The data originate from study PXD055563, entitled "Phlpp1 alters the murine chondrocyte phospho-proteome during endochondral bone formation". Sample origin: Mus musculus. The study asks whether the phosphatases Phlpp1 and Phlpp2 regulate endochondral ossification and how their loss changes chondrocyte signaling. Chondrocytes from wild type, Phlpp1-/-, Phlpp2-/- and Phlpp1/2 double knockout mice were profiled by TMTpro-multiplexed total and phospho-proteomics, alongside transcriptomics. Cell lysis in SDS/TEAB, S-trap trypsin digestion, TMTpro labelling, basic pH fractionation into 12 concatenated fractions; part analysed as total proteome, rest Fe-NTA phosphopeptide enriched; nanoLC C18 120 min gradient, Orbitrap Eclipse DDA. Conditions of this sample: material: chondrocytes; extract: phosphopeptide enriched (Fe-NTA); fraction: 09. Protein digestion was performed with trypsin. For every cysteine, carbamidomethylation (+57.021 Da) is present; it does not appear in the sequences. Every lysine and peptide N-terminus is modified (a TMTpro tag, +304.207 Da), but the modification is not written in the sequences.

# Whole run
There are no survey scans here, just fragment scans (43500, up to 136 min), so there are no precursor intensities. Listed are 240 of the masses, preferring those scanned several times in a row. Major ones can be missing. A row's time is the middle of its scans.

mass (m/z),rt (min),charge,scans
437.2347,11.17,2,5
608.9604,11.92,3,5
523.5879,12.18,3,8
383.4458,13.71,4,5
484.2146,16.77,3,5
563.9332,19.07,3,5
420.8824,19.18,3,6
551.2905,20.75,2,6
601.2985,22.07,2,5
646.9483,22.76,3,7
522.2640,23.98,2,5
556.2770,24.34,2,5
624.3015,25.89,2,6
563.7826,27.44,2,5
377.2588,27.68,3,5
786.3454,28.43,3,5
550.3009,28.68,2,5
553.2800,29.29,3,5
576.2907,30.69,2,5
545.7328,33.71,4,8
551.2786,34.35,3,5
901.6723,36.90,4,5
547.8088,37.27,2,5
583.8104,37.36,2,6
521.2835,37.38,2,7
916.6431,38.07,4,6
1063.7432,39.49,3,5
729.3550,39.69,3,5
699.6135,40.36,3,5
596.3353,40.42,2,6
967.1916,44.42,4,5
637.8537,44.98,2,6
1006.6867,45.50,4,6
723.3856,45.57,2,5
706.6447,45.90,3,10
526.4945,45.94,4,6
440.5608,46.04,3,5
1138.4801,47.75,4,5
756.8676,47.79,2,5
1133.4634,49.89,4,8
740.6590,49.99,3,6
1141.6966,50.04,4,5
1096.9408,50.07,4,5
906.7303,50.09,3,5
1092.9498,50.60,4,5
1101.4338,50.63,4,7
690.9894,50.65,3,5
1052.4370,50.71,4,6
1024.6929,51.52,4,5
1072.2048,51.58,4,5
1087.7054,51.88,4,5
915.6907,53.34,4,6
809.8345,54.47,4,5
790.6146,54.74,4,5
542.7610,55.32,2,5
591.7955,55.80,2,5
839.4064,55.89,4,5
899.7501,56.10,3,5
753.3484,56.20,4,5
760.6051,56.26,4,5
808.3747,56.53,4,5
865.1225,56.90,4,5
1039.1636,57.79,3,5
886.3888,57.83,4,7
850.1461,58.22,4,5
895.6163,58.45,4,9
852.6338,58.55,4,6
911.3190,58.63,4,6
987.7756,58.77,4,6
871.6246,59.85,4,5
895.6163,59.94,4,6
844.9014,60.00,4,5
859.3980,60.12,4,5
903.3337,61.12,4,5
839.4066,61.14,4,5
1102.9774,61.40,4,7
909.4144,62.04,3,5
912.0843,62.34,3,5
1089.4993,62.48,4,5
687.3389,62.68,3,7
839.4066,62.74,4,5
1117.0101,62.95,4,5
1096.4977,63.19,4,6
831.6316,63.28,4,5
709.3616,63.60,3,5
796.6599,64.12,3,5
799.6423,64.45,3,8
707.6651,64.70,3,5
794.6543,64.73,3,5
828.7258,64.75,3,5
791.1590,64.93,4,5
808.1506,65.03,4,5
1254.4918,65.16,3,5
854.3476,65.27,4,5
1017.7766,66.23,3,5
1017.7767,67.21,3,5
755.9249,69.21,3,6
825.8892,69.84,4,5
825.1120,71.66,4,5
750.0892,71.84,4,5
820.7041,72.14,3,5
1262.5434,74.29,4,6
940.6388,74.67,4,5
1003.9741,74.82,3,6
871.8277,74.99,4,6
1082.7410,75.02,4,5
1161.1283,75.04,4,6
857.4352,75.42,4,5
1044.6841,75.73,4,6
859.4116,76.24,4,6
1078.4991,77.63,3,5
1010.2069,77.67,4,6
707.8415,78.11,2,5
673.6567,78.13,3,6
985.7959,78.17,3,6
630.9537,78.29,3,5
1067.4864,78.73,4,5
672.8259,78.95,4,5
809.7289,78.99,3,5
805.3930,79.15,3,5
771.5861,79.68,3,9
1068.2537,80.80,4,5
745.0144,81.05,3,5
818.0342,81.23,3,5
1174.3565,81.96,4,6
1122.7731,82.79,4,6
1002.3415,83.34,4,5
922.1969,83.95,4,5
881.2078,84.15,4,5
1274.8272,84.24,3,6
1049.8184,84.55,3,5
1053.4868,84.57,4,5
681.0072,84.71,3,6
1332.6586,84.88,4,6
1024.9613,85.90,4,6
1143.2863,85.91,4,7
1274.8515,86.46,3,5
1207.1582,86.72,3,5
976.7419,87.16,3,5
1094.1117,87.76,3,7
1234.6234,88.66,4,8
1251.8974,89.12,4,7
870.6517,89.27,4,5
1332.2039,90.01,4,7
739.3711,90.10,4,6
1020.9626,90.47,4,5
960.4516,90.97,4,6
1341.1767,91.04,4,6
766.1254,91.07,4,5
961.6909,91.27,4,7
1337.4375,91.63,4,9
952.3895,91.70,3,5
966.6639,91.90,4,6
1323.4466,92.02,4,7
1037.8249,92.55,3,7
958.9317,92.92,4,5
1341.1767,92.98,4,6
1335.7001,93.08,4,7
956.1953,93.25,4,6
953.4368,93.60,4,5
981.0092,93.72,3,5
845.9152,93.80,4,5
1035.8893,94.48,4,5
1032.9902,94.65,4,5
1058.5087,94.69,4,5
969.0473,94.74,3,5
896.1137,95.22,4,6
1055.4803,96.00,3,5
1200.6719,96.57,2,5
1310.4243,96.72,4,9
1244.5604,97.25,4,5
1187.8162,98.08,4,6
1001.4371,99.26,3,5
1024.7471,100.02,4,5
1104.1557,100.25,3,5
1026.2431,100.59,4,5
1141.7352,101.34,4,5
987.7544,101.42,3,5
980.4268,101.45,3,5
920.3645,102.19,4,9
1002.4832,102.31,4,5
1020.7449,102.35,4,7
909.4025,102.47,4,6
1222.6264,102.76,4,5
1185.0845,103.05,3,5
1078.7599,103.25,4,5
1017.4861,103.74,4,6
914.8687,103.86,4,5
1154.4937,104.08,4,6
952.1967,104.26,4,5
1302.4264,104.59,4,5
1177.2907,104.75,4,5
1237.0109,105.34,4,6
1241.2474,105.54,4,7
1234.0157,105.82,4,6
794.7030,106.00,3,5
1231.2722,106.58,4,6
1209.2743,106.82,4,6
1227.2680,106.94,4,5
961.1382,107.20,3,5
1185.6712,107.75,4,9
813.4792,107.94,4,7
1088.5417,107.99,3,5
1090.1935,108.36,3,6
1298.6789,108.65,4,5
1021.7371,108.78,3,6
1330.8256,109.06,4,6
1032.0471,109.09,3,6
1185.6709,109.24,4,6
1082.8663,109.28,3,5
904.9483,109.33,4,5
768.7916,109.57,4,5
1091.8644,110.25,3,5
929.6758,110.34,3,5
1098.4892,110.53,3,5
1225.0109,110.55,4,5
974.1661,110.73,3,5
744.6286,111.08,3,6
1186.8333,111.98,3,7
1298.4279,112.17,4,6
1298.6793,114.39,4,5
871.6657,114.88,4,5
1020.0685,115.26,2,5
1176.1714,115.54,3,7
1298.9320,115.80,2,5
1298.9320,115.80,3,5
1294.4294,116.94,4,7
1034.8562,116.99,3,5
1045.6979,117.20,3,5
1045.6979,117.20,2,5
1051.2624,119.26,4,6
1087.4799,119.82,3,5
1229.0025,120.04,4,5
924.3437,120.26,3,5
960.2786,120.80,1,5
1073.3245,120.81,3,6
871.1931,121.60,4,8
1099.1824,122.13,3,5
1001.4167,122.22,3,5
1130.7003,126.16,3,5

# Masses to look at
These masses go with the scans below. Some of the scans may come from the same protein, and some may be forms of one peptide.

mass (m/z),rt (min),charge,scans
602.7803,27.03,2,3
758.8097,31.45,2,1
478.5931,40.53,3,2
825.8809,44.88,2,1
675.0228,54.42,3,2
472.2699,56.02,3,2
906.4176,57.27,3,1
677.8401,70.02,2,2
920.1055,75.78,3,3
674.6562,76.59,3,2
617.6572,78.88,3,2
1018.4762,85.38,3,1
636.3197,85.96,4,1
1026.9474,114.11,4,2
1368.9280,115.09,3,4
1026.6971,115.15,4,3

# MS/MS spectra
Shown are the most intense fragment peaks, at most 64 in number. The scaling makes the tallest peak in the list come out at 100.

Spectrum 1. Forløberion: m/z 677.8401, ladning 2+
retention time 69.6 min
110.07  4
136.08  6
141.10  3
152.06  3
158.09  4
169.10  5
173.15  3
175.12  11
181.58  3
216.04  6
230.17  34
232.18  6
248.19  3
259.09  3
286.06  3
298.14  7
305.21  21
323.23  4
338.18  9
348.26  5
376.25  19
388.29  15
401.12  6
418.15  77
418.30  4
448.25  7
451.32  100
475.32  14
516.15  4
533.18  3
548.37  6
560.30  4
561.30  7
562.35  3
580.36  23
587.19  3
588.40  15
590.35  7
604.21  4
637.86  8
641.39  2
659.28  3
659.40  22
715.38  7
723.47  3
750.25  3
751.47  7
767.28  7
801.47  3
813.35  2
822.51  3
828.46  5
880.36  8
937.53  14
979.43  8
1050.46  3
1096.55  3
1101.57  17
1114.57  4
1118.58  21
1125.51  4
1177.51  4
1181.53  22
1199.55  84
Marked peaks:
y1 +R 175.12
y2 +Y[+79.9663] 418.15
y3 +D 533.18
y4 +A 604.21
y5 +Y 767.28
y6 +L 880.36
y7 +V 979.43
b1 +A 376.25
b2 +V 475.32
b3 +L 588.40
b4 +Y 751.47
b5 +A 822.51
b6 +D 937.53
y1-NH3 158.09
y2-NH3 401.12
y3-NH3 516.15
y4-NH3 587.19
y5-NH3 750.25
a1 348.26
a4 723.47
imm. Y 136.08
imm. Y(ph) 216.04
cleaved tag 305.21
Suggested sequence: AVLYADY[+79.9663]R
Certainty: confident
Alternatives: none

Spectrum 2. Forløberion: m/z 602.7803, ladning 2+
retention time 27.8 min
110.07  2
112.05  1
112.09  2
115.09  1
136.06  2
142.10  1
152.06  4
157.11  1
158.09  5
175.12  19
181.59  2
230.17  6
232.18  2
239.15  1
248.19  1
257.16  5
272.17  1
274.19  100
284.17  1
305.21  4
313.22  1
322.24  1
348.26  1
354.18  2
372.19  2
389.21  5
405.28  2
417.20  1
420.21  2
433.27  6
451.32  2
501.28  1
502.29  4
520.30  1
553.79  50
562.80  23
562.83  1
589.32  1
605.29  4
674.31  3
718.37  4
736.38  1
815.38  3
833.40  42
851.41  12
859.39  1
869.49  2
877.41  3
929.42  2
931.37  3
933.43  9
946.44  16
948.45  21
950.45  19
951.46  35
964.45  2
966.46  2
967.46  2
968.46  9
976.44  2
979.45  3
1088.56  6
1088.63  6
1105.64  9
Marked peaks:
y1 +R 175.12
y2 +V 274.19
y3 +D 389.21
y5 +SE 605.29
b1 +Q 433.27
b5 931.37
y1-H2O 157.11
y1-NH3 158.09
y2-NH3 257.16
y3-NH3 372.19
y6-H3PO4 674.31
b2-H3PO4 502.29
b3-H3PO4 589.32
b4-H3PO4 718.37
b5-H3PO4 833.40
a1 405.28
precursor-H3PO4++ 553.79
imm. R-NH3 112.09
cleaved tag 305.21
Suggested sequence: QS[+79.9663]SEDVR
Certainty: probable
Alternatives: QSS[+79.9663]EDVR - unlikely
Positional isomers that this scan does not fully resolve.

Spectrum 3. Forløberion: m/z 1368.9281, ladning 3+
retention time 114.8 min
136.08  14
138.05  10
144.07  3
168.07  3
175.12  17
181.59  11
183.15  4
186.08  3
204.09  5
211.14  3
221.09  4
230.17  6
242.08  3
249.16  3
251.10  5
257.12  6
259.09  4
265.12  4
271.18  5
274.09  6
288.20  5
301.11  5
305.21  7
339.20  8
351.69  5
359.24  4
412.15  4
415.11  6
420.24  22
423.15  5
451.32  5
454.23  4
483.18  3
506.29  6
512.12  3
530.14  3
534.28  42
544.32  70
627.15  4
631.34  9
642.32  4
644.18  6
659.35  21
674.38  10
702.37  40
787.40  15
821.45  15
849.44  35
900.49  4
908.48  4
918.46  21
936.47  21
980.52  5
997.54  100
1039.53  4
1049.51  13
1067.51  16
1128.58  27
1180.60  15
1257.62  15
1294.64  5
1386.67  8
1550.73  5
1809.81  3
Marked peaks:
y1 +R 175.12
y2 +I 288.20
y3 +A 359.24
y5 +GQ 544.32
y6 +N[+0.9840] 659.35
y7 +Q 787.40
y8 +L 900.49
y9 +P 997.54
y10 +M 1128.58
y11 +E 1257.62
y12 +E 1386.67
b1 +D 420.24
b2 +N 534.28
b3 +P 631.34
b4 +A 702.37
b5 +F 849.44
b6 +S 936.47
b7 +M 1067.51
b8 +L 1180.60
b9 +N 1294.64
y2-NH3 271.18
y6-NH3 642.32
y9-NH3 980.52
b6-H2O 918.46
b7-H2O 1049.51
a2 506.29
a4 674.38
a5 821.45
a6 908.48
a7 1039.53
internal PL-CO 183.15
internal PL 211.14
internal YG 221.09
internal GQA 257.12
internal EE 259.09
internal QN[+0.9840]G 301.11
internal PLQ 339.20
internal YGSD 423.15
internal PLQN[+0.9840] 454.23
imm. Y 136.08
cleaved tag 305.21
Suggested sequence: DNPAFSMLNDS[+79.9663]DDDVIYGSDYEEMPLQN[+0.9840]GQAIR
Certainty: probable
Alternatives: none

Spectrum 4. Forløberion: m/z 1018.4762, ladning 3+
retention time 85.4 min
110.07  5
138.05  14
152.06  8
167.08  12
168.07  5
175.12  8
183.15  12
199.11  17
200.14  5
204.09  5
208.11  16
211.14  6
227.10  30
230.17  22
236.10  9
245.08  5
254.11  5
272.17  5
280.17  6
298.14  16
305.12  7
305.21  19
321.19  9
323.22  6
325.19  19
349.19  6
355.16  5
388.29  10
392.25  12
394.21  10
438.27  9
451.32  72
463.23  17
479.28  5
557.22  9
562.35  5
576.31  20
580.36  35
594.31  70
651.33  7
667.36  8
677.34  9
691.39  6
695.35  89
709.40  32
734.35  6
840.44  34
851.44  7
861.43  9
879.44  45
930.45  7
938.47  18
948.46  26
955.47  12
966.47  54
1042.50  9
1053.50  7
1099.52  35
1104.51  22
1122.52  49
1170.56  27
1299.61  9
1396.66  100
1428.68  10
Marked peaks:
y1 +K 451.32
y2 +E 580.36
y3 +E 709.40
y4 +M 840.44
y5 +D 955.47
y6 +S 1042.50
y7 +G 1099.52
y8 +A 1170.56
y9 +E 1299.61
y10 +P 1396.66
b1 +S 392.25
b2 +S 479.28
b3 +D 594.31
b4 +T 695.35
b6 +PS 879.44
b7 +S 966.47
b8 +S 1053.50
y2-H2O 562.35
y3-H2O 691.39
b4-H2O 677.34
b6-H2O 861.43
b7-H2O 948.46
b9-H3PO4 1122.52
a4 667.36
a6 851.44
a7 938.47
internal PL-CO 183.15
internal TP 199.11
internal PL 211.14
internal PE 227.10
internal PEA 298.14
internal PLN 325.19
internal PEAG 355.16
internal PLNL 438.27
internal PEAGSD 557.22
cleaved tag 305.21
Suggested sequence: SSDTPSSSS[+79.9663]PLNLPEAGSDMEEK
Certainty: confident
Alternatives: none

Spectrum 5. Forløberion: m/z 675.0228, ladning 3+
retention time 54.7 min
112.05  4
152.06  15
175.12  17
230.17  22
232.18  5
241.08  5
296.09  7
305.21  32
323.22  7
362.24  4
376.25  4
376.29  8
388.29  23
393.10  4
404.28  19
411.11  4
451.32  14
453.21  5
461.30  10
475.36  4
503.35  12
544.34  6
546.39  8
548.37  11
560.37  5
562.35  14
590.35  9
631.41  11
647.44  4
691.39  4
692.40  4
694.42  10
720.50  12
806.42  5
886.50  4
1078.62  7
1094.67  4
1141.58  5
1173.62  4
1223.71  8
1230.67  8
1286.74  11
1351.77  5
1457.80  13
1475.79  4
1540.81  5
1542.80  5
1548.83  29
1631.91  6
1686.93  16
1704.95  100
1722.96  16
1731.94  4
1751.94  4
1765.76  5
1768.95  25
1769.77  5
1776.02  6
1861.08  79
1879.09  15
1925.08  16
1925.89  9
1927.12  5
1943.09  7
Marked peaks:
y1 +R 175.12
y3 +IK 720.50
y6 +NED 1078.62
b1 +V 404.28
b2 +V 503.35
b3 +Q 631.41
a1 376.29
a2 475.36
cleaved tag 305.21
Suggested sequence: VVQM[+15.9949]S[+79.9663]NEDIKR
Certainty: probable
Alternatives: none

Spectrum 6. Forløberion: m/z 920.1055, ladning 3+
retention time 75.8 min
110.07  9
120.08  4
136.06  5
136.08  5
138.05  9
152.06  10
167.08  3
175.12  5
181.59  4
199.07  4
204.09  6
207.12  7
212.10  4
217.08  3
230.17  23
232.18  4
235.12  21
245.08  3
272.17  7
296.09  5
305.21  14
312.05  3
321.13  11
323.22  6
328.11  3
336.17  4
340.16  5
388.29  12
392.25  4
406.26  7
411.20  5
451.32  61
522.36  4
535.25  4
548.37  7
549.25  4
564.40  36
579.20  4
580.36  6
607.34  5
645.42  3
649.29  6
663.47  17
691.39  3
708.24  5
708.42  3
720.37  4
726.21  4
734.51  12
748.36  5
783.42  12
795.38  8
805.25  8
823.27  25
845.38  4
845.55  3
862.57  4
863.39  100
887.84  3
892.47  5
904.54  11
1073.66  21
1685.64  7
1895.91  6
Marked peaks:
y1 +K 451.32
y2 +L 564.40
y3 +V 663.47
y4 +A 734.51
y5 +Q 862.57
y7 +PN 1073.66
y13 1895.91
b1 +T 406.26
b2 +Y[+79.9663] 649.29
b3 +V 748.36
b4 +D 863.39
b6++ +PH 549.25
b10 1685.64
y5-NH3 845.55
b4-H2O 845.38
a3 720.37
internal PH-CO 207.12
internal PN 212.10
internal ED-CO 217.08
internal PH 235.12
internal ED 245.08
internal PHT 336.17
internal PNQ 340.16
internal PNQA 411.20
internal PHTY[+79.9663] 579.20
internal PHTY[+79.9663]E 708.24
internal PHTY[+79.9663]ED 823.27
imm. H 110.07
imm. Y 136.08
cleaved tag 305.21
Suggested sequence: TY[+79.9663]VDPHTY[+79.9663]EDPNQAVLK
Certainty: likely
Alternatives: TY[+79.9663]VDPHT[+79.9663]YEDPNQAVLK - unlikely
Positional isomers that this scan does not fully resolve.

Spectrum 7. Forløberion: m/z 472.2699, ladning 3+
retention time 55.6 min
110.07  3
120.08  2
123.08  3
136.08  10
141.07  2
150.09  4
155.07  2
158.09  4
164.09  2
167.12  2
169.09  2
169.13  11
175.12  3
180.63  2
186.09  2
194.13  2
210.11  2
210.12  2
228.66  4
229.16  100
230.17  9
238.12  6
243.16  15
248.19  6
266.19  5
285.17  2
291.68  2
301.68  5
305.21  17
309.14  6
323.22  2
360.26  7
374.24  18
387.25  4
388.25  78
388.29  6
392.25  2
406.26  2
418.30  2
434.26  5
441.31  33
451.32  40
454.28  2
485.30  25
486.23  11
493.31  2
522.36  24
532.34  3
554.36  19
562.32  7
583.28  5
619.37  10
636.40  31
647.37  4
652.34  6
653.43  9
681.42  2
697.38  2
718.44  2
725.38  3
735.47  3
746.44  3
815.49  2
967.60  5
Marked peaks:
y1 +K 451.32
y2 +A 522.36
y3 +N 636.40
y4 +V 735.47
b1 +T[+79.9663] 486.23
b2 +P 583.28
y3-NH3 619.37
y4-NH3 718.44
y5-NH3 815.49
b2-H3PO4 485.30
b4-H3PO4 681.42
a3 652.34
cleaved tag 305.21
Suggested sequence: T[+79.9663]PPVNAK
Certainty: confident
Alternatives: none

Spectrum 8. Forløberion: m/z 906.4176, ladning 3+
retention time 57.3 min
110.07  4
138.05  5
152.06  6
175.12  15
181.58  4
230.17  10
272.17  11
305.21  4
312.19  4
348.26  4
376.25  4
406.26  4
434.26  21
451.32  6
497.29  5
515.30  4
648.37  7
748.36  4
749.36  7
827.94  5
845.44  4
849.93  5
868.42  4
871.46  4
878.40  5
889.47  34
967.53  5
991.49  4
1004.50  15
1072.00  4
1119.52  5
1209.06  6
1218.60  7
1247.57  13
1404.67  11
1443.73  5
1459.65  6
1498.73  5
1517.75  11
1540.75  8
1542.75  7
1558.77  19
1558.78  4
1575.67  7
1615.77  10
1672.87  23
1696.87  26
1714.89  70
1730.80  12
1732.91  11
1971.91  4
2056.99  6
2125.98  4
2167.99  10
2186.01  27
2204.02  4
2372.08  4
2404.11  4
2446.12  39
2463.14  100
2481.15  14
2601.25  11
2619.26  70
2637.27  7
Marked peaks:
y1 +R 175.12
y6 648.37
b1 +E 434.26
b11 1615.77
b12 +D 1730.80
y9-H3PO4 889.47
y10-H3PO4 1004.50
y11-H3PO4 1119.52
y13-H3PO4 1404.67
y20-H3PO4 2186.01
b15-H3PO4 1971.91
a1 406.26
internal PLT 312.19
imm. H 110.07
cleaved tag 305.21
Suggested sequence: EPLTMHSDREDDTAS[+79.9663]ISTATR
Certainty: likely
Alternatives: EPLTMHSDREDDT[+79.9663]ASISTATR - unlikely
Positional isomers that this scan does not fully resolve.

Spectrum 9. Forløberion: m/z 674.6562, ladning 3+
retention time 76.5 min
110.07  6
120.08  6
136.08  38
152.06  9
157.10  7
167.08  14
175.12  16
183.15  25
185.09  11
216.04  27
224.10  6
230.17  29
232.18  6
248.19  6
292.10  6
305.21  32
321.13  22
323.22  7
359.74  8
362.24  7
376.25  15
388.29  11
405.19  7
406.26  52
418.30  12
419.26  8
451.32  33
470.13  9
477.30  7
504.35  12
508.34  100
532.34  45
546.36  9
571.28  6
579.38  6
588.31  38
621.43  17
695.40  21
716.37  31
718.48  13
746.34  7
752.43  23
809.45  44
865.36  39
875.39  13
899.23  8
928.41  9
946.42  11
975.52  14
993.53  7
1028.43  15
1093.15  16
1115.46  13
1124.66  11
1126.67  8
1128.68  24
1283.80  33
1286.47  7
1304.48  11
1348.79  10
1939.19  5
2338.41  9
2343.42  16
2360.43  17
Marked peaks:
y1 +K 451.32
y2 +G 508.34
y3 +I 621.43
y4 +P 718.48
y4++ 359.74
b1 +T 406.26
b3 +PY[+79.9663] 746.34
b4 +E 875.39
b5 +A 946.42
b7 +Y[+79.9663]D 1304.48
b5-H2O 928.41
b7-H2O 1286.47
internal PY[+79.9663]E 470.13
internal PY[+79.9663]EAY[+79.9663]D 899.23
imm. Y 136.08
imm. Y(ph) 216.04
cleaved tag 305.21
Suggested sequence: TPY[+79.9663]EAY[+79.9663]DPIGK
Certainty: confident
Alternatives: none

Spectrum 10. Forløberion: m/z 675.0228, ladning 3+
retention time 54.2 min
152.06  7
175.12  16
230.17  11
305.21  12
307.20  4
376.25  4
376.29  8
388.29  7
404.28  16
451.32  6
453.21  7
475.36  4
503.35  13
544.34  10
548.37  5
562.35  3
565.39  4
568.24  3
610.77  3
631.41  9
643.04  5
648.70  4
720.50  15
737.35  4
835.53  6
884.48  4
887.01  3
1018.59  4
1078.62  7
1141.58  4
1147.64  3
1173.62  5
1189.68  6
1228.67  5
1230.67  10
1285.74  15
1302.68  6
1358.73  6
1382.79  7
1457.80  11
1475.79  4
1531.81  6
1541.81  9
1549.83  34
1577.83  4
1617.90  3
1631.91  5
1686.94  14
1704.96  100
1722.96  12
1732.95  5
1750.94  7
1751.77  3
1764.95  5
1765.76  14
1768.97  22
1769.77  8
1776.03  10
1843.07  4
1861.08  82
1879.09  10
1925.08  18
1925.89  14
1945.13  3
The same precursor as scan 5 and at about the same time. Recurring here: that scan's b1, b2, b3, y1, y3 and y6.
Marked peaks:
y1 +R 175.12
y3 +IK 720.50
y4 +D 835.53
y6 +NE 1078.62
b1 +V 404.28
b2 +V 503.35
b3 +Q 631.41
y7-H3PO4 1147.64
a1 376.29
a2 475.36
cleaved tag 305.21
Suggested sequence: VVQM[+15.9949]S[+79.9663]NEDIKR
Certainty: confident
Alternatives: none

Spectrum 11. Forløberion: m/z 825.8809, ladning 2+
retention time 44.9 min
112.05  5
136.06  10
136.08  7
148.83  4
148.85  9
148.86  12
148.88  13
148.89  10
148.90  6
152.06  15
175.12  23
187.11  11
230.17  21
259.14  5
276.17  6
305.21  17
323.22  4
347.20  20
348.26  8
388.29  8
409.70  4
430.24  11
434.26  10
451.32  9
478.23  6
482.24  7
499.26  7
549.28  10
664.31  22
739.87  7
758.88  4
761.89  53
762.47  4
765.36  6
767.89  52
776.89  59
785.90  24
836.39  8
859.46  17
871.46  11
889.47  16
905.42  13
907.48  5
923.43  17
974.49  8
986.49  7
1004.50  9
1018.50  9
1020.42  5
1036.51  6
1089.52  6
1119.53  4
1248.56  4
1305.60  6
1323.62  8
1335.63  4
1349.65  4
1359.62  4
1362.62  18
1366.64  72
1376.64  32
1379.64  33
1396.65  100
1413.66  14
Marked peaks:
y1 +R 175.12
y2 +T 276.17
y3 +A 347.20
b1 +E 434.26
b2 +D 549.28
b3 +D 664.31
b4 +T 765.36
b5 +A 836.39
b6 +S 923.43
b7 +I 1036.51
y2-NH3 259.14
y4-H3PO4 430.24
y9-H3PO4 889.47
y10-H3PO4 1004.50
y11-H3PO4 1119.53
b6-H2O 905.42
b7-H2O 1018.50
precursor-H3PO4++ 776.89
cleaved tag 305.21
Suggested sequence: EDDTASIST[+79.9663]ATR
Certainty: probable
Alternatives: EDDTASIS[+79.9663]TATR - unlikely
Positional isomers that this scan does not fully resolve.

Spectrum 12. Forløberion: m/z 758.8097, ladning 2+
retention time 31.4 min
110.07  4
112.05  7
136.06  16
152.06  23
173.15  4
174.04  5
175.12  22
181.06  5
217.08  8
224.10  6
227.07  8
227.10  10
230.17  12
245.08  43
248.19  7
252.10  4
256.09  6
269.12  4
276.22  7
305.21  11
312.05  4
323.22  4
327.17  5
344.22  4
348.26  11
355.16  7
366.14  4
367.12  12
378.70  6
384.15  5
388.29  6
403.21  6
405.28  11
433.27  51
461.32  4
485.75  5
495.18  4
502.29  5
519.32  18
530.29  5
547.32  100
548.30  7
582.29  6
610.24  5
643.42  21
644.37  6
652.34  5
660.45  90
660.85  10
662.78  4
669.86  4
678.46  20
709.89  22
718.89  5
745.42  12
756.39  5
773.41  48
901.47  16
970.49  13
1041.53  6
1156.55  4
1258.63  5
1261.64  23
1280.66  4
Marked peaks:
b1 +Q 433.27
b2 +N 547.32
b3 +P 644.37
b4 +E 773.41
b5 +Q 901.47
y2-H2O 245.08
b2-NH3 530.29
b4-NH3 756.39
b6-H3PO4 970.49
b7-H3PO4 1041.53
b8-H3PO4 1156.55
a1 405.28
a2 519.32
a4 745.42
internal PEQ 355.16
cleaved tag 305.21
Suggested sequence: QNPEQS[+79.9663]ADED
Certainty: confident
Alternatives: none

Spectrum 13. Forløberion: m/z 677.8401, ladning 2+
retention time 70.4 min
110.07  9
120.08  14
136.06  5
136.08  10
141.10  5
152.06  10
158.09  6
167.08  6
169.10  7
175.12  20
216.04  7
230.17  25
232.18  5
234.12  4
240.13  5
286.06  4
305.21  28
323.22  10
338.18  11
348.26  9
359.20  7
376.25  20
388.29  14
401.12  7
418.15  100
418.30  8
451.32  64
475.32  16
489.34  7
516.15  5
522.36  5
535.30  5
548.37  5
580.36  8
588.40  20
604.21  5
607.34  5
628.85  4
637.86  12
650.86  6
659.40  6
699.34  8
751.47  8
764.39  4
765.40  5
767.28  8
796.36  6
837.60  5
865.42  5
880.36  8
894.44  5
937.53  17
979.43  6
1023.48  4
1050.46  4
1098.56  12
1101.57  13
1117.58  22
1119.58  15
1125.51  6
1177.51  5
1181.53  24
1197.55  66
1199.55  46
Same precursor as scan 1. Recurring here: that scan's b4, b6, y1, y2, y4, y5, y6 and y7.
Marked peaks:
y1 +R 175.12
y2 +Y[+79.9663] 418.15
y4 +AD 604.21
y5 +Y 767.28
y6 +L 880.36
y7 +V 979.43
b1 +A 376.25
b2 +V 475.32
b3 +L 588.40
b4 +Y 751.47
b6 +AD 937.53
y1-NH3 158.09
y2-NH3 401.12
y3-NH3 516.15
a1 348.26
precursor-H3PO4++ 628.85
imm. Y 136.08
imm. Y(ph) 216.04
cleaved tag 305.21
Suggested sequence: AVLYADY[+79.9663]R
Certainty: confident
Alternatives: none

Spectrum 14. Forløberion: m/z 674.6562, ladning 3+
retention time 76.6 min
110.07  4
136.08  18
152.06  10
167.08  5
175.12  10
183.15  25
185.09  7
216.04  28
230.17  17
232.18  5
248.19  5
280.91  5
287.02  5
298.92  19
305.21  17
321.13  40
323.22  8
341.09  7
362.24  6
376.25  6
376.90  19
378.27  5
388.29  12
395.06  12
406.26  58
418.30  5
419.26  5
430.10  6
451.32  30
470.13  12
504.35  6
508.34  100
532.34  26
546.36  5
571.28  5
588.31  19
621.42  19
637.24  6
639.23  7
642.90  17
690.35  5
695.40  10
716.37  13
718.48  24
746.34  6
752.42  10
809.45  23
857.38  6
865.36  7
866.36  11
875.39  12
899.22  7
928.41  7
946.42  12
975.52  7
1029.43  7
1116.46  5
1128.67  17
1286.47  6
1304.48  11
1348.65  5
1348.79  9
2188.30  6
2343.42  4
The same precursor as scan 9 and at about the same time. The peaks in common include scan 9's b3, b4, b5, b7, y1, y2, y3 and y4.
Marked peaks:
y1 +K 451.32
y2 +G 508.34
y3 +I 621.42
y4 +P 718.48
b1 +T 406.26
b3 +PY[+79.9663] 746.34
b4 +E 875.39
b5 +A 946.42
b7 +Y[+79.9663]D 1304.48
b4-H2O 857.38
b5-H2O 928.41
b7-H2O 1286.47
a1 378.27
internal AY[+79.9663]D 430.10
internal PY[+79.9663]E 470.13
internal PY[+79.9663]EAY[+79.9663]D 899.22
imm. Y 136.08
imm. Y(ph) 216.04
cleaved tag 305.21
Suggested sequence: TPY[+79.9663]EAY[+79.9663]DPIGK
Certainty: confident
Alternatives: none

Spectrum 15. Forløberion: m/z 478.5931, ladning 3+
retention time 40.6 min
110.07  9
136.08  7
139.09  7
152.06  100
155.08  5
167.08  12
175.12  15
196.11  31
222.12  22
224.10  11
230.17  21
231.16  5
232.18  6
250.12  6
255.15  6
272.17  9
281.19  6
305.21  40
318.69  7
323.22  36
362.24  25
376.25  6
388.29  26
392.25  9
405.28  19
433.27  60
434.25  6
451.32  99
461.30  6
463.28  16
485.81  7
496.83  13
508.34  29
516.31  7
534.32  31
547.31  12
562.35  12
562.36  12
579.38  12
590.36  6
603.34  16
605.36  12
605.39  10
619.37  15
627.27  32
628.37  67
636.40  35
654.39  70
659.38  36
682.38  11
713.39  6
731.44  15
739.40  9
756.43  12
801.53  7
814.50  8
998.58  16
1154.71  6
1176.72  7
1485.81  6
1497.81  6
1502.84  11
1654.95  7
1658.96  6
Marked peaks:
y1 +K 451.32
y2 +G 508.34
y3 +P 605.39
b1 +S 392.25
b2 +A 463.28
b3 +A 534.32
b4 +A 605.36
y5-H3PO4 731.44
b3-H2O 516.31
cleaved tag 305.21
Suggested sequence: SAAAGS[+79.9663]PGK
Certainty: confident
Alternatives: none

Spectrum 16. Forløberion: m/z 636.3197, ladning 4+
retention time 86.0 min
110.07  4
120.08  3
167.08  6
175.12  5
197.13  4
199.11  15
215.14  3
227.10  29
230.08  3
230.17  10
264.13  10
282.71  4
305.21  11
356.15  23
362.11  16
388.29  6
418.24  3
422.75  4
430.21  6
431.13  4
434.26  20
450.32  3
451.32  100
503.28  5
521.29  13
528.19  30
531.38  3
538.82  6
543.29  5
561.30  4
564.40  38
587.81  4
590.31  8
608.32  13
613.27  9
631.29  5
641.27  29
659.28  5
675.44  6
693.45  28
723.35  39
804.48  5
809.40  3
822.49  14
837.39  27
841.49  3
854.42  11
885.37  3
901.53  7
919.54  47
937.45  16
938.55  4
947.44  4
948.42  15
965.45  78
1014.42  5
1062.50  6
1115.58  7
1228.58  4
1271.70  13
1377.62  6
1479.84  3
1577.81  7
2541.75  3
Marked peaks:
y1 +K 451.32
y2 +L 564.40
y2++ 282.71
y3 +E 693.45
y4 +E 822.49
y5 +P 919.54
y11 1577.81
b1 +E 434.26
b2 +S 521.29
b3 +S 608.32
b4 +D 723.35
b5 +N 837.39
b6 +Q 965.45
b7 +P 1062.50
y3-H2O 675.44
y4-H2O 804.48
y5-H2O 901.53
y11-H3PO4 1479.84
b2-H2O 503.28
b3-H2O 590.31
b6-H2O 947.44
b6-NH3 948.42
b9-H3PO4 1228.58
a5 809.40
a6 937.45
internal PE-CO 199.11
internal PE 227.10
internal DN 230.08
internal PEE 356.15
internal PPS[+79.9663] 362.11
internal PPS[+79.9663]PSL 659.28
cleaved tag 305.21
Suggested sequence: ESSDNQPPS[+79.9663]PSLPEELK
Certainty: likely
Alternatives: ESSDNQPPSPS[+79.9663]LPEELK - unlikely
Positional isomers that this scan does not fully resolve.

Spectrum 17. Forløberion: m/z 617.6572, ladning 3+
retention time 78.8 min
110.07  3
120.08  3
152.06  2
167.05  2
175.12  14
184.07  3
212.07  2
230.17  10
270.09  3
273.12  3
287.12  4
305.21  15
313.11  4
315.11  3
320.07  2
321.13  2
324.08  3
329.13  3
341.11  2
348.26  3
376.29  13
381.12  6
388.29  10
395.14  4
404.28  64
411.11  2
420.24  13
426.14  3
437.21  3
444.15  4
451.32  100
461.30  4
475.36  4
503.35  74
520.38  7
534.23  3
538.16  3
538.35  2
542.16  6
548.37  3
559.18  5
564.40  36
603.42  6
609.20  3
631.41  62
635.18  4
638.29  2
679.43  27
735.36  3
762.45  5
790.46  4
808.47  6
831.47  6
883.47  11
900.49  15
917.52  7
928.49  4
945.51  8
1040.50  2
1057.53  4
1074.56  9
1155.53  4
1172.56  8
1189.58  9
Against scan 5, this peptide measures about 172.10 Da lighter. Recurring here: that scan's b1, b2 and b3.
Marked peaks:
y1 +K 451.32
y2 +I 564.40
y3 +D 679.43
y4 +E 808.47
b1 +V 404.28
b2 +V 503.35
b3 +Q 631.41
b4 +M 762.45
y4-H2O 790.46
b5-H3PO4 831.47
b6-H3PO4 945.51
b7-H3PO4 1074.56
b8-H3PO4 1189.58
a1 376.29
a2 475.36
a3 603.42
cleaved tag 305.21
Suggested sequence: VVQMS[+79.9663]NEDIK
Certainty: confident
Alternatives: none

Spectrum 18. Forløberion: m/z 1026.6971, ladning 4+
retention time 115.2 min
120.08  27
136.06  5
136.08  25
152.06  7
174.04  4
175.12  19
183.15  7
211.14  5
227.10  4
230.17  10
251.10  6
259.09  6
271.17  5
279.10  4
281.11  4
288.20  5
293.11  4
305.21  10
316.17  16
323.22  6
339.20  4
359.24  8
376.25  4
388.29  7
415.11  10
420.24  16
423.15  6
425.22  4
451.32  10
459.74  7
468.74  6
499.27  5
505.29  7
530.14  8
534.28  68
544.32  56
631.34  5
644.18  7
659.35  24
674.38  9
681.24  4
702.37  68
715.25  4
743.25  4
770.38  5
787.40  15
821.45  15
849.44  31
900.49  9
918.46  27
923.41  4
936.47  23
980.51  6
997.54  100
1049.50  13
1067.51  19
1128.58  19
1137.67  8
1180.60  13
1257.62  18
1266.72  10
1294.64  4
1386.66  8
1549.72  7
Marked peaks:
y1 +R 175.12
y2 +I 288.20
y3 +A 359.24
y5 +GQ 544.32
b1 +D 420.24
b2 +N 534.28
b3 +P 631.34
b4 +A 702.37
b5 +F 849.44
b6 +S 936.47
b7 +M 1067.51
b8 +L 1180.60
b9 +N 1294.64
b6-H2O 918.46
b7-H2O 1049.50
a4 674.38
a5 821.45
internal PL-CO 183.15
internal PL 211.14
internal EE 259.09
internal PLQ 339.20
internal YGSD 423.15
imm. F 120.08
imm. Y 136.08
cleaved tag 305.21
Suggested sequence: DNPAFSMLNDSDDDVIYGSDY[+79.9663]EEMPLQNGQAIR
Certainty: unlikely
Alternatives: DNPAFSMLNDS[+79.9663]DDDVIYGSDYEEMPLQNGQAIR - unlikely; DNPAFSMLNDSDDDVIY[+79.9663]GSDYEEMPLQNGQAIR - unlikely; DNPAFSMLNDSDDDVIYGS[+79.9663]DYEEMPLQNGQAIR - unlikely
Positional isomers that this scan does not fully resolve.

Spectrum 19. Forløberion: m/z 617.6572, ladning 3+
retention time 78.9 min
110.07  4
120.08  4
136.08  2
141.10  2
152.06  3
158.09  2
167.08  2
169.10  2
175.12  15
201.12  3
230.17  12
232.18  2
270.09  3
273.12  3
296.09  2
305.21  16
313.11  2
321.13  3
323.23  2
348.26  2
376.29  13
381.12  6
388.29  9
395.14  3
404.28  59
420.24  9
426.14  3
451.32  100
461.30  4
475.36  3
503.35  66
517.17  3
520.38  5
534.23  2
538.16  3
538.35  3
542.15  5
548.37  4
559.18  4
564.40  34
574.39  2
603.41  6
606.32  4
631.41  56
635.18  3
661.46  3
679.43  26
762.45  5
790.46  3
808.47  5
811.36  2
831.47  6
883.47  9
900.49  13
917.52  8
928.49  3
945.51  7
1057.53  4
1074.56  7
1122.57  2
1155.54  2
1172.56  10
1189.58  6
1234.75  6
Same precursor as scan 17 and at about the same time. Shared peaks include scan 17's b1, b2, b3, b4, y1, y2, y3 and y4.
Marked peaks:
y1 +K 451.32
y2 +I 564.40
y3 +D 679.43
y4 +E 808.47
b1 +V 404.28
b2 +V 503.35
b3 +Q 631.41
b4 +M 762.45
y4-H2O 790.46
y7-H3PO4 1122.57
b5-H3PO4 831.47
b6-H3PO4 945.51
b7-H3PO4 1074.56
b8-H3PO4 1189.58
a1 376.29
a2 475.36
a3 603.41
cleaved tag 305.21
Suggested sequence: VVQMS[+79.9663]NEDIK
Certainty: confident
Alternatives: none

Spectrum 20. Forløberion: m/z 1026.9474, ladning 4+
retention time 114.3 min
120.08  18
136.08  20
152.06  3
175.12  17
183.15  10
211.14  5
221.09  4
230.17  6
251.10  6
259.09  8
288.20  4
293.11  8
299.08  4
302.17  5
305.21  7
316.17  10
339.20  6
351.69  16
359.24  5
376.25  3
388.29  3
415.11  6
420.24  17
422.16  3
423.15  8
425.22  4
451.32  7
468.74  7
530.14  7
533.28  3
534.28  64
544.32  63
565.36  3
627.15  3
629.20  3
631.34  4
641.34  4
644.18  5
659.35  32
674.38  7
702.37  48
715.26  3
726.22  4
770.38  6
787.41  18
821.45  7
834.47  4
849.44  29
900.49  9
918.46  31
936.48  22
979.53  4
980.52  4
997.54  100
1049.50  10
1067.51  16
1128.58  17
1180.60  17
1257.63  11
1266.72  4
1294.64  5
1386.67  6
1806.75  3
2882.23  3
Same neutral mass as scan 3, at another charge. Shared peaks include scan 3's y5, y6, y7, y8, y9, y10, y11 and y12.
Marked peaks:
y1 +R 175.12
y2 +I 288.20
y3 +A 359.24
y5 +GQ 544.32
y6 +N[+0.9840] 659.35
y7 +Q 787.41
y8 +L 900.49
y9 +P 997.54
y10 +M 1128.58
y11 +E 1257.63
y12 +E 1386.67
b1 +D 420.24
b2 +N 534.28
b3 +P 631.34
b4 +A 702.37
b5 +F 849.44
b6 +S 936.48
b7 +M 1067.51
b8 +L 1180.60
b9 +N 1294.64
y7-NH3 770.38
y9-NH3 980.52
b6-H2O 918.46
b7-H2O 1049.50
a4 674.38
a5 821.45
internal PL-CO 183.15
internal PL 211.14
internal YG 221.09
internal YE 293.11
internal PLQ 339.20
internal YEE 422.16
internal YGSD 423.15
imm. F 120.08
imm. Y 136.08
cleaved tag 305.21
Suggested sequence: DNPAFSMLNDS[+79.9663]DDDVIYGSDYEEMPLQN[+0.9840]GQAIR
Certainty: probable
Alternatives: none

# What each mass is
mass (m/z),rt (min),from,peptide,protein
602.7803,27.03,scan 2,QS[+79.9663]SEDVR (site uncertain),Epha2
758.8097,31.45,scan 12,QNPEQS[+79.9663]ADED,Eif3c
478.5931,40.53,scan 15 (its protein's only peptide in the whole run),SAAAGS[+79.9663]PGK,Pcnt (rests on one peptide)
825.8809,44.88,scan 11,EDDTASIST[+79.9663]ATR (site uncertain),Kirrel1
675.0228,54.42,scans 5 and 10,VVQM[+15.9949]S[+79.9663]NEDIKR,Epha2
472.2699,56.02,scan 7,T[+79.9663]PPVNAK,Cracd
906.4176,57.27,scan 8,EPLTMHSDREDDTAS[+79.9663]ISTATR (site uncertain),Kirrel1
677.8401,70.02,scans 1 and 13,AVLYADY[+79.9663]R,Kirrel1
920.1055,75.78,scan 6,TY[+79.9663]VDPHTY[+79.9663]EDPNQAVLK (site uncertain),Epha2
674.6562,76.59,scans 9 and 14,TPY[+79.9663]EAY[+79.9663]DPIGK,Kirrel1
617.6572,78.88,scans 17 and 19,VVQMS[+79.9663]NEDIK,Epha2
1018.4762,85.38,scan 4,SSDTPSSSS[+79.9663]PLNLPEAGSDMEEK,Cracd
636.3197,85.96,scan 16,ESSDNQPPS[+79.9663]PSLPEELK (site uncertain),Cracd
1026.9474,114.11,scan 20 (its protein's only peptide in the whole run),DNPAFSMLNDS[+79.9663]DDDVIYGSDYEEMPLQN[+0.9840]GQAIR,Tmem181a (rests on one peptide)
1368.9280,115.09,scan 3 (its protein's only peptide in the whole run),DNPAFSMLNDS[+79.9663]DDDVIYGSDYEEMPLQN[+0.9840]GQAIR,Tmem181a (rests on one peptide)
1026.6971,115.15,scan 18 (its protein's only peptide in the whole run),DNPAFSMLNDSDDDVIYGSDY[+79.9663]EEMPLQNGQAIR (site uncertain),Tmem181a (rests on one peptide)

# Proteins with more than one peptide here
- Scans 1, 8, 9, 11, 13 and 14: 4 peptides of Kin of IRRE-like protein 1 (Kirrel1, Q80W68). These scans cover residues 578-598, 651-658 and 751-761 of its 789 residues.
- Scans 2, 5, 6, 10, 17 and 19: 4 peptides of Ephrin type-A receptor 2 (Epha2, Q03145). These scans cover residues 570-576, 588-604 and 937-947 of its 977 residues.
- Scans 4, 7 and 16: 3 peptides of Capping protein-inhibiting regulator of actin dynamics (Cracd, Q5PR69). These scans cover residues 96-118, 783-789 and 1068-1084 of its 1291 residues.